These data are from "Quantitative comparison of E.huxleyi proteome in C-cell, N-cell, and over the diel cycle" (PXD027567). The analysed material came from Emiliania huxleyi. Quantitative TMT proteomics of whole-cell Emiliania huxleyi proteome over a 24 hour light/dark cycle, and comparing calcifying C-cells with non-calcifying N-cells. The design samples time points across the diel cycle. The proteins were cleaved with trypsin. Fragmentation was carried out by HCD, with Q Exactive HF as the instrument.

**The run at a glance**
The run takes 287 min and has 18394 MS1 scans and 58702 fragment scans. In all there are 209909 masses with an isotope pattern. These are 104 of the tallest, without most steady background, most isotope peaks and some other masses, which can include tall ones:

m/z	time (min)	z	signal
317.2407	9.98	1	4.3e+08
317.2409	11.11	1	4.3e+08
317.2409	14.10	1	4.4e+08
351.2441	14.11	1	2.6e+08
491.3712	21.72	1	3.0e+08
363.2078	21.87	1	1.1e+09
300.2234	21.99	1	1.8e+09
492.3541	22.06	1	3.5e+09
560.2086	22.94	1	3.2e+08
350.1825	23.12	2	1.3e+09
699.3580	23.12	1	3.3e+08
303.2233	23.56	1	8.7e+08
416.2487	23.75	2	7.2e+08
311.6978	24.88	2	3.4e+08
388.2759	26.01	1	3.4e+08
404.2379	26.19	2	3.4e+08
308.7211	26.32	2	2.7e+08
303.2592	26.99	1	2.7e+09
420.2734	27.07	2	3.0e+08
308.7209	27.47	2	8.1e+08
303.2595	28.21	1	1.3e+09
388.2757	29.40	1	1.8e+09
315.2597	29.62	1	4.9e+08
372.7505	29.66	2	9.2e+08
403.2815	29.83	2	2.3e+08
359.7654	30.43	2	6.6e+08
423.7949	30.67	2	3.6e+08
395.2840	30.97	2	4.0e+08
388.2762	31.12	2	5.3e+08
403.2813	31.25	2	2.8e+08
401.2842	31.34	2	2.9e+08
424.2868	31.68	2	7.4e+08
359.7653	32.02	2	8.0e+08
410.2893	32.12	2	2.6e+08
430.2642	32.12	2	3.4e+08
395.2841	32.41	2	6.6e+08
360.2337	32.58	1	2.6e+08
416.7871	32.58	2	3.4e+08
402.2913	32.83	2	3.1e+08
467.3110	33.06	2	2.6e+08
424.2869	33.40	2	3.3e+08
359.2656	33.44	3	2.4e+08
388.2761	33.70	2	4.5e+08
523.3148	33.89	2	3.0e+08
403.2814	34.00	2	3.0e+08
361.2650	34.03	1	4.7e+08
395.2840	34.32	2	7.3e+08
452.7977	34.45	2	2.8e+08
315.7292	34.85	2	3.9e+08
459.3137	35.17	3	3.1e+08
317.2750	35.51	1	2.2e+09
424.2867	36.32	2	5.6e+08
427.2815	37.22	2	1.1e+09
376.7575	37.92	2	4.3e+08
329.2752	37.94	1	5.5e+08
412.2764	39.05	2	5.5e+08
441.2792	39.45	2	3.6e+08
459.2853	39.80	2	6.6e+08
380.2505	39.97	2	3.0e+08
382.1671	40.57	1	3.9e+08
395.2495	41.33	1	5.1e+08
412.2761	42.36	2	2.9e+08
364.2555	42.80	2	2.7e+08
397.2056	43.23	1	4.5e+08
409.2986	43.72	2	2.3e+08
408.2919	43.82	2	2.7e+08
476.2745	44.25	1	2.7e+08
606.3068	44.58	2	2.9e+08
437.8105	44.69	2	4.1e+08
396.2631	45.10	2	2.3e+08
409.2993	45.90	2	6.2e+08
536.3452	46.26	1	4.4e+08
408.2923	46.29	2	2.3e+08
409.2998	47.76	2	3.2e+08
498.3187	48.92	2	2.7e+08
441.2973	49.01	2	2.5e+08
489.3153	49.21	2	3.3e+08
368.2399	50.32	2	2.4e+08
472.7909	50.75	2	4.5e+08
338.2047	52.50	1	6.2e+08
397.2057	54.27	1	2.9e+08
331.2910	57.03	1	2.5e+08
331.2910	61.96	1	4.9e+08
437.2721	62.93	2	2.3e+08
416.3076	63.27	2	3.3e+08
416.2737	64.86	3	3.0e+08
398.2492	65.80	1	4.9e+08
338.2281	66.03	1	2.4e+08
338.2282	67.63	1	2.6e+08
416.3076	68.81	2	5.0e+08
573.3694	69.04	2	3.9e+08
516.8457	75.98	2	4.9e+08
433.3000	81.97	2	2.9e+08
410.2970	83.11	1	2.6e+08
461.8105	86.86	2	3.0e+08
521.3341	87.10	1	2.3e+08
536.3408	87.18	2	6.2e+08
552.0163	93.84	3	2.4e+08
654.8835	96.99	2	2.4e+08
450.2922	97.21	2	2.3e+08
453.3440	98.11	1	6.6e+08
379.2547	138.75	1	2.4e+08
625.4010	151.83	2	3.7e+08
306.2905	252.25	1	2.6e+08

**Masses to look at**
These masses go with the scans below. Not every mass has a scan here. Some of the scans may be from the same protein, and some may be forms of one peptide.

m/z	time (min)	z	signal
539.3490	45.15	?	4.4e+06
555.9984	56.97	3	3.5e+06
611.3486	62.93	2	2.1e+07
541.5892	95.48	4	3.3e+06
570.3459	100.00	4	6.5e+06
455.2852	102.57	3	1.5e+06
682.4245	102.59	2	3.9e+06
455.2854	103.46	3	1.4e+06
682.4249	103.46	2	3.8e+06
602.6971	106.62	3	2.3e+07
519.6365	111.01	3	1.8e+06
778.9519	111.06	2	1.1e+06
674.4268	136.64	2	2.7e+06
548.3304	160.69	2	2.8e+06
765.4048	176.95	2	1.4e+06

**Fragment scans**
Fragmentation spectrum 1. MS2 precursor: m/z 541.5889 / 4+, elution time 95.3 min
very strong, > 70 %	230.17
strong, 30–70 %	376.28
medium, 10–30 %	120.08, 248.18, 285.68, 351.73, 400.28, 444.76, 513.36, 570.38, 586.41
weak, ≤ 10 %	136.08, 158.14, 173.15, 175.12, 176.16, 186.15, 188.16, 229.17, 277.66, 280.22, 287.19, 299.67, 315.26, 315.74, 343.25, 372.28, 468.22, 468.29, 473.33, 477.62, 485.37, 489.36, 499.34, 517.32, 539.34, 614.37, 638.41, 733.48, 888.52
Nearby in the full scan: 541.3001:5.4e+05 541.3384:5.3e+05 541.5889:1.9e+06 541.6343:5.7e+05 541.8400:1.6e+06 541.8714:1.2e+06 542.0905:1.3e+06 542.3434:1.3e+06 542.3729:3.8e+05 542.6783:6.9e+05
Fragment ions: 230.17 (tag ion) | 376.28 (y1) | 586.41 (y3) | 351.73 (b2 2+) | 444.76 (b4 2+) | 120.08 (immonium F) | 489.36 (y2) | 638.41 (y7 2+) | 733.48 (y4) | 888.52 (b4) | 477.62 (b7 3+)
Candidates, best first: {"(+229.16)-K(+229.16)DADANK(+229.16)FPLK(+229.16)": "99%"}

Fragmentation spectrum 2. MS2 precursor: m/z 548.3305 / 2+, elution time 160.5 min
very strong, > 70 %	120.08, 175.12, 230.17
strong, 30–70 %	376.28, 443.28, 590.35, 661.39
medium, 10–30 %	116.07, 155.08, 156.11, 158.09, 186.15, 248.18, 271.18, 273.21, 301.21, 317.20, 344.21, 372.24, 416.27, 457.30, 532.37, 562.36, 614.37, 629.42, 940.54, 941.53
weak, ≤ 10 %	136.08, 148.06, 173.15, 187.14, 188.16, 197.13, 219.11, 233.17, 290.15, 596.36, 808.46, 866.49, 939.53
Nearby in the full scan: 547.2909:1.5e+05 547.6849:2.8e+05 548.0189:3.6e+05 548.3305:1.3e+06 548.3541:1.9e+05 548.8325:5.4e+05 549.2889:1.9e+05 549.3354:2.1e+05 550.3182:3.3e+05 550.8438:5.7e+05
Fragment ions: 230.17 (tag ion) | 120.08 (immonium F) | 175.12 (y1) | 661.39 (b5) | 590.35 (b4) | 443.28 (b3) | 301.21 (b1) | 158.09 (y1-NH3) | 372.24 (b2) | 273.21 (a1) | 271.18 (y2-NH3) | 562.36 (a4) | 290.15 (internal AAF) | 808.46 (b6) | 219.11 (internal AF)
Candidates, best first: {"(+229.16)-AAAFAFLR": "99%"}

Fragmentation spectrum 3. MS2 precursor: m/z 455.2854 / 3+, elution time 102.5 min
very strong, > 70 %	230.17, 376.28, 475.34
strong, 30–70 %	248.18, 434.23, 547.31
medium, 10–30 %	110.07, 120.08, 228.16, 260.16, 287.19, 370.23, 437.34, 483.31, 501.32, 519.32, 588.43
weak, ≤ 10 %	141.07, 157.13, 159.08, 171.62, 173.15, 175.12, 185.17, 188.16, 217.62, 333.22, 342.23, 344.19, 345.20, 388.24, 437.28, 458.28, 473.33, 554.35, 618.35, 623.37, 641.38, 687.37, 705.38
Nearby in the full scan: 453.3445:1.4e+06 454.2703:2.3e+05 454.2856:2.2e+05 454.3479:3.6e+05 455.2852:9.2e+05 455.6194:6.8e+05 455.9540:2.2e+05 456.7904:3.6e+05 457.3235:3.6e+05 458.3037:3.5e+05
Fragment ions: 376.28 (y1) | 230.17 (tag ion) | 475.34 (y2) | 434.23 (b2) | 547.31 (b3) | 287.19 (b1) | 370.23 (b2-CH4SO) | 519.32 (a3) | 483.31 (b3-CH4SO) | 588.43 (y3) | 141.07 (internal AS-H2O) | 641.38 (b5-CH4SO) | 687.37 (b5-H2O) | 554.35 (b4-CH4SO) | 618.35 (b4) | 705.38 (b5) | 159.08 (internal AS)
Candidates, best first: {"(+229.16)-GM(+15.99)IASAIVK(+229.16)": "99%"}

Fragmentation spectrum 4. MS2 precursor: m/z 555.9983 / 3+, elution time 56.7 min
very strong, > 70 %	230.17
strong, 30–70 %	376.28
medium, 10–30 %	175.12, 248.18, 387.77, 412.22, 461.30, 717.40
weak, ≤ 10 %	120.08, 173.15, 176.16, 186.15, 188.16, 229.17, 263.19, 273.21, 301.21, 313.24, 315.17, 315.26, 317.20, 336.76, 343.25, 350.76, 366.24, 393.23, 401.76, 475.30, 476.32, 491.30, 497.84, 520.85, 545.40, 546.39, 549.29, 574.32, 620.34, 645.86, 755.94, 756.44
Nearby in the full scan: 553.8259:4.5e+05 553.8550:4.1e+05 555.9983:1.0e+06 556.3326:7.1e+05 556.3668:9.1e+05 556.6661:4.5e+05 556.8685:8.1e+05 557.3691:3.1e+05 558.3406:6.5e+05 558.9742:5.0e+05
Fragment ions: 230.17 (tag ion) | 376.28 (y1) | 717.40 (y4) | 401.76 (b4 2+) | 475.30 (b5 2+) | 120.08 (immonium F) | 491.30 (y2) | 645.86 (b8 2+) | 317.20 (b1) | 366.24 (b3 2+) | 620.34 (y3)
Candidates, best first: {"(+229.16)-SK(+229.16)GAFPEDK(+229.16)": "99%"}

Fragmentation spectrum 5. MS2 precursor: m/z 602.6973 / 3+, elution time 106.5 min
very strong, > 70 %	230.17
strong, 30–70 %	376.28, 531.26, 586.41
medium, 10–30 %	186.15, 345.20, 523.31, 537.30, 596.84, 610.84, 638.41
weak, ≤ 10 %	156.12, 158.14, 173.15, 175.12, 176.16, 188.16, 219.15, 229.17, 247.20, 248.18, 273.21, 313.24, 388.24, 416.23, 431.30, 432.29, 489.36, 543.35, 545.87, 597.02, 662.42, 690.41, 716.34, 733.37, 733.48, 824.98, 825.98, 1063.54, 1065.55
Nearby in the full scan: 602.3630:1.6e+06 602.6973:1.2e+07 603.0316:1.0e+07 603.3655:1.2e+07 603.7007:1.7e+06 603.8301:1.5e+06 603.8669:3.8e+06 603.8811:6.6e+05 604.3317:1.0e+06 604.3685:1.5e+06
Compared with scan 1, this peptide measures about 357.26 Da lighter. Recurring here: scan 1's y1, y2, y3, y4 and y7 2+. Shifted by that mass: scan 1's b4 to 531.26 (b3 here).
Fragment ions: 230.17 (tag ion) | 376.28 (y1) | 586.41 (y3) | 531.26 (b3) | 345.20 (b1) | 638.41 (y7 2+) | 537.30 (b6 2+) | 610.84 (b7 2+) | 416.23 (b2) | 733.48 (y4) | 489.36 (y2) | 388.24 (a2) | 716.34 (b5) | 543.35 (internal ANK(+229.16)) | 545.87 (y5 2+) | 690.41 (internal ANK(+229.16)F) | 597.02 (precursor-NH3 3+)
Candidates, best first: {"(+229.16)-DADANK(+229.16)FPLK(+229.16)": "99%"}

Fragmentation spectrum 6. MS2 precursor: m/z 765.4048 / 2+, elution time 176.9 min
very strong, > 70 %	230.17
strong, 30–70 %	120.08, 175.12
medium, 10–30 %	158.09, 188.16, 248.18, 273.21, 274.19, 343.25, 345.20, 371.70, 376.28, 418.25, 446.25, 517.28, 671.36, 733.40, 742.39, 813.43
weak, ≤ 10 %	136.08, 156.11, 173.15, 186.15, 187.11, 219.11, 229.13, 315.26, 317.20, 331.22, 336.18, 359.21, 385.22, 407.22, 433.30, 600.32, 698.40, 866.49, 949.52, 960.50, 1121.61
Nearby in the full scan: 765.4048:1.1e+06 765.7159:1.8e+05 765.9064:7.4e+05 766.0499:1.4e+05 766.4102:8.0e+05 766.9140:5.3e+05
Fragment ions: 230.17 (tag ion) | 120.08 (immonium F) | 175.12 (y1) | 733.40 (precursor-CH4SO 2+) | 345.20 (b1) | 813.43 (b7-CH4SO) | 446.25 (b2) | 418.25 (a2) | 517.28 (b3) | 158.09 (y1-NH3) | 742.39 (b6-CH4SO) | 671.36 (b5-CH4SO) | 1121.61 (y11-CH4SO) | 600.32 (b4-CH4SO) | 949.52 (y9-CH4SO) | 960.50 (b8-CH4SO) | 866.49 (y8) | 317.20 (a1)
Candidates, best first: {"(+229.16)-DTAM(+15.99)AAAFAFLR": "90%"}

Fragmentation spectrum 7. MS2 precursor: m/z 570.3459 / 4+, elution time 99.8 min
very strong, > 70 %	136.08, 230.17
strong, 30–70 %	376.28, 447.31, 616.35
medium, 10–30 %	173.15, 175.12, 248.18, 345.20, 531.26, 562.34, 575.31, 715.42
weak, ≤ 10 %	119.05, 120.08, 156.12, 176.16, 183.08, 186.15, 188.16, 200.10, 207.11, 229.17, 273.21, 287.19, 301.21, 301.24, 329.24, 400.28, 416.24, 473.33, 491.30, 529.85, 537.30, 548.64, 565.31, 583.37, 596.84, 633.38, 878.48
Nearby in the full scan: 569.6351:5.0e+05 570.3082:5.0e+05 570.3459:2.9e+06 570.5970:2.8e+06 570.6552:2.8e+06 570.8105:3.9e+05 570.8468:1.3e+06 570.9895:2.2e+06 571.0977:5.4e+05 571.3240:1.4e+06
Relative to scan 5, the neutral mass is about 472.28 Da heavier. The peaks in common include that scan's b1, b2, b3, b6 2+ and y1.
Fragment ions: 230.17 (tag ion) | 376.28 (y1) | 531.26 (b3) | 345.20 (b1) | 529.85 (y5 2+) | 583.37 (y9 3+) | 491.30 (y2) | 120.08 (immonium F) | 416.24 (b2) | 537.30 (b6 2+)
Candidates, best first: {"(+229.16)-DADANK(+229.16)FPLK(+229.16)DK(+229.16)": "99%"}

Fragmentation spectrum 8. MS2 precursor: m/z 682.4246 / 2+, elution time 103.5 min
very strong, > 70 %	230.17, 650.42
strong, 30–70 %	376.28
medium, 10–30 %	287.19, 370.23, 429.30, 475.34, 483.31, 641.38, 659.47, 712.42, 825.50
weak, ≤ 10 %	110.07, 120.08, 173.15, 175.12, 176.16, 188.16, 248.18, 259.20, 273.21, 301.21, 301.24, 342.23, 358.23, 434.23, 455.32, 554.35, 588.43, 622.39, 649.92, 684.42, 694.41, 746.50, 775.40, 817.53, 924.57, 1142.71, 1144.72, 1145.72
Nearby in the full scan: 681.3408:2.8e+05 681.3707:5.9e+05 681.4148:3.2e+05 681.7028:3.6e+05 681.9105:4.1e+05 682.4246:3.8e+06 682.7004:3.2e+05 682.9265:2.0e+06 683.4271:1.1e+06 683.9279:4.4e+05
Same neutral mass as scan 3, in a different charge state. Shared peaks include that scan's b1, b2, y1, y2 and y3.
Fragment ions: 650.42 (precursor-CH4SO 2+) | 230.17 (tag ion) | 376.28 (y1) | 475.34 (y2) | 712.42 (b6-CH4SO) | 287.19 (b1) | 370.23 (b2-CH4SO) | 483.31 (b3-CH4SO) | 641.38 (b5-CH4SO) | 825.50 (b7-CH4SO) | 659.47 (y4) | 588.43 (y3) | 746.50 (y5) | 554.35 (b4-CH4SO) | 924.57 (b8-CH4SO) | 817.53 (y6) | 259.20 (a1) | 434.23 (b2)
Candidates, best first: {"(+229.16)-GM(+15.99)IASAIVK(+229.16)": "99%"}

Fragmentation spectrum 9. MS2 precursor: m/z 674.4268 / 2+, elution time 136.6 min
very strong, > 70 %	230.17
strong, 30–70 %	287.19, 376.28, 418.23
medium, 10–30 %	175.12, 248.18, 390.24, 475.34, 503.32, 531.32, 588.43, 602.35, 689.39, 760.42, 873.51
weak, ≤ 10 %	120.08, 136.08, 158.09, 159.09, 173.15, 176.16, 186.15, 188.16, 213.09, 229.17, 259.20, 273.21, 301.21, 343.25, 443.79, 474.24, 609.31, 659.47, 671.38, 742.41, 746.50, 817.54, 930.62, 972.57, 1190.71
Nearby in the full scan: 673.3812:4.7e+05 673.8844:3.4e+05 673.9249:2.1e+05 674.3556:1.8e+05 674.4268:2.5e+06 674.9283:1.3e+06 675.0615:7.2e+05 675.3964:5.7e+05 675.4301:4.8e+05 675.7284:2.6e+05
Compared with scan 3, the neutral mass is about 16.00 Da lighter. The peaks in common include scan 3's b1, y1, y2 and y3. Moved by the same mass: that scan's b2 to 418.23, b3 to 531.32, b4 to 602.35, b5 to 689.39.
Fragment ions: 230.17 (tag ion) | 376.28 (y1) | 418.23 (b2) | 287.19 (b1) | 390.24 (a2) | 475.34 (y2) | 531.32 (b3) | 689.39 (b5) | 602.35 (b4) | 760.42 (b6) | 873.51 (b7) | 503.32 (a3) | 588.43 (y3) | 746.50 (y5) | 742.41 (b6-H2O) | 259.20 (a1) | 817.54 (y6) | 659.47 (y4) | 972.57 (b8) | 671.38 (b5-H2O) | 930.62 (y7)
Candidates, best first: {"(+229.16)-GMIASAIVK(+229.16)": "99%"}

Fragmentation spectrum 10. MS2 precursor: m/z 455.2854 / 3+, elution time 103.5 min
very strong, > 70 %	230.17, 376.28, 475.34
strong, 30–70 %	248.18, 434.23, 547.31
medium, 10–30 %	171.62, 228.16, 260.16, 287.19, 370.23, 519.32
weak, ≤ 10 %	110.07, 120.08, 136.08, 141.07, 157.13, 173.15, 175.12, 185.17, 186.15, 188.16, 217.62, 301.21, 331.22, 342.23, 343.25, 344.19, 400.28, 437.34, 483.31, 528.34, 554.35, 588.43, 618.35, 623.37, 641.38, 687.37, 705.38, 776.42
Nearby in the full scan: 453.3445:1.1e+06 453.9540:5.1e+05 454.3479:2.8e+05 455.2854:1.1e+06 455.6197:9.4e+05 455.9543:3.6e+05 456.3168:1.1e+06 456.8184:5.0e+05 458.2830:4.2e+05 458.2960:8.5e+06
Same precursor as scan 3. The peaks in common include scan 3's b1, b2, b3, b4, b5, y1, y2 and y3.
Fragment ions: 376.28 (y1) | 230.17 (tag ion) | 475.34 (y2) | 434.23 (b2) | 547.31 (b3) | 287.19 (b1) | 370.23 (b2-CH4SO) | 519.32 (a3) | 588.43 (y3) | 483.31 (b3-CH4SO) | 687.37 (b5-H2O) | 554.35 (b4-CH4SO) | 641.38 (b5-CH4SO) | 618.35 (b4) | 705.38 (b5) | 776.42 (b6)
Candidates, best first: {"(+229.16)-GM(+15.99)IASAIVK(+229.16)": "99%"}

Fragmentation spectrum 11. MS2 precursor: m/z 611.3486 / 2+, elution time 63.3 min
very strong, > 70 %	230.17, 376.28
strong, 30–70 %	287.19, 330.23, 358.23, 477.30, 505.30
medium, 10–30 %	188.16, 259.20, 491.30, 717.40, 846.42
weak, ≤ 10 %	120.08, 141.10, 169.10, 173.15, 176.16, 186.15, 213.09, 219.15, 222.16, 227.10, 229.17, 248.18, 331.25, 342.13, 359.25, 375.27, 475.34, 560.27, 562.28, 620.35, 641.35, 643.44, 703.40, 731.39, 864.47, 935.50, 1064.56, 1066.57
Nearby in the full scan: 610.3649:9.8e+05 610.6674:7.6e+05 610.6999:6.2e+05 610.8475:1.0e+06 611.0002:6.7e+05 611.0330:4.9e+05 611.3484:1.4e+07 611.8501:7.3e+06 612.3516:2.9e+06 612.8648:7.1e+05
Compared with scan 4, this peptide measures about 444.29 Da lighter. The peaks in common include that scan's y1, y2, y3 and y4.
Fragment ions: 230.17 (tag ion) | 376.28 (y1) | 358.23 (b2) | 287.19 (b1) | 330.23 (a2) | 505.30 (b3) | 477.30 (a3) | 717.40 (y4) | 846.42 (b6) | 491.30 (y2) | 259.20 (a1) | 864.47 (y5) | 731.39 (b5) | 342.13 (internal PED) | 703.40 (a5) | 227.10 (internal PE) | 620.35 (y3) | 120.08 (immonium F) | 935.50 (y6) | 359.25 (y1-NH3)
Candidates, best first: {"(+229.16)-GAFPEDK(+229.16)": "99%"}

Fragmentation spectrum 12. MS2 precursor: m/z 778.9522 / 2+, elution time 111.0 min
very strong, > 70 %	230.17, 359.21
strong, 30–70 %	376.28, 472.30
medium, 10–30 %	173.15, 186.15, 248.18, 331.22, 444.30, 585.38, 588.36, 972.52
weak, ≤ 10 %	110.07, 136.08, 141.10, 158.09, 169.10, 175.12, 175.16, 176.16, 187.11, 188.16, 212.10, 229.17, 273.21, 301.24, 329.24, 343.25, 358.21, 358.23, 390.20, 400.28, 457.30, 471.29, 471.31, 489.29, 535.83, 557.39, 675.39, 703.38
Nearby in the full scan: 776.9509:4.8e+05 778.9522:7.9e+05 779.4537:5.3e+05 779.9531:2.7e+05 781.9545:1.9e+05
Fragment ions: 230.17 (tag ion) | 359.21 (b1) | 472.30 (b2) | 376.28 (y1) | 585.38 (b3) | 331.22 (a1) | 588.36 (y3) | 444.30 (a2) | 972.52 (y7) | 675.39 (y4) | 557.39 (a3) | 169.10 (internal PA) | 141.10 (internal PA-CO)
Candidates, best first: {"(+229.16)-ELLPAESPDK(+229.16)": "99%"}

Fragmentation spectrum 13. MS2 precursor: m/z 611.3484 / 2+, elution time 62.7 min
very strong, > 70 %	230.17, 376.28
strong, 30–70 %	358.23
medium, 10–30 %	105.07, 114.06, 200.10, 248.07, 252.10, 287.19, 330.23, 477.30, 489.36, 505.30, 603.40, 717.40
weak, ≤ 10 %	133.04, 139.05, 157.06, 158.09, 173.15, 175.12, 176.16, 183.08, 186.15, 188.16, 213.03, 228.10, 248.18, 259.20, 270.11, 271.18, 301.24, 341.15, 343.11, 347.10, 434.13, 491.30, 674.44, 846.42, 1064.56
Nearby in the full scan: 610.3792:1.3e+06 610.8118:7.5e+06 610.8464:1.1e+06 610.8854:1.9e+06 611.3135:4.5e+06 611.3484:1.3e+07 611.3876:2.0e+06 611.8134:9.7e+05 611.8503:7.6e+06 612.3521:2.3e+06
The same precursor as scan 11. The peaks in common include that scan's b1, b2, b3, b6, y1, y2 and y4.
Fragment ions: 230.17 (tag ion) | 376.28 (y1) | 358.23 (b2) | 330.23 (a2) | 505.30 (b3) | 287.19 (b1) | 477.30 (a3) | 717.40 (y4) | 846.42 (b6) | 491.30 (y2) | 259.20 (a1)
Candidates, best first: {"(+229.16)-GAFPEDK(+229.16)": "99%"}

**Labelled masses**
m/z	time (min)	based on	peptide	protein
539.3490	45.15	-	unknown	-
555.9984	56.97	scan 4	(+229.16)-SK(+229.16)GAFPEDK(+229.16)	Uncharacterized protein (R1BFX6)
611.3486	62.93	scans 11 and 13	(+229.16)-GAFPEDK(+229.16)	Uncharacterized protein (R1BFX6)
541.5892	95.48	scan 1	(+229.16)-K(+229.16)DADANK(+229.16)FPLK(+229.16)	Uncharacterized protein (R1BFX6)
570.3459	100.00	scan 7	(+229.16)-DADANK(+229.16)FPLK(+229.16)DK(+229.16)	Uncharacterized protein (R1BFX6)
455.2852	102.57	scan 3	(+229.16)-GM(+15.99)IASAIVK(+229.16)	Uncharacterized protein (R1BFX6)
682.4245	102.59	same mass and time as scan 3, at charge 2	(+229.16)-GM(+15.99)IASAIVK(+229.16)	Uncharacterized protein (R1BFX6)
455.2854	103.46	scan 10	(+229.16)-GM(+15.99)IASAIVK(+229.16)	Uncharacterized protein (R1BFX6)
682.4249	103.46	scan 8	(+229.16)-GM(+15.99)IASAIVK(+229.16)	Uncharacterized protein (R1BFX6)
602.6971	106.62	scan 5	(+229.16)-DADANK(+229.16)FPLK(+229.16)	Uncharacterized protein (R1BFX6)
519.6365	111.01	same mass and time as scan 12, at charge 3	(+229.16)-ELLPAESPDK(+229.16)	Uncharacterized protein (R1BFX6)
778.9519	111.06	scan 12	(+229.16)-ELLPAESPDK(+229.16)	Uncharacterized protein (R1BFX6)
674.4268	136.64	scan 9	(+229.16)-GMIASAIVK(+229.16)	Uncharacterized protein (R1BFX6)
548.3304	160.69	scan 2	(+229.16)-AAAFAFLR	Uncharacterized protein (R1BFX6)
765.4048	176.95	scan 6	(+229.16)-DTAM(+15.99)AAAFAFLR	Uncharacterized protein (R1BFX6)

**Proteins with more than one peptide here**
- Scans 1, 2, 3, 4, 5, 6, 7, 8, 9, 10, 11, 12 and 13: 9 peptides of Uncharacterized protein (EMIHUDRAFT_106019, R1BFX6). These scans cover residues 103-155 of its 174 residues.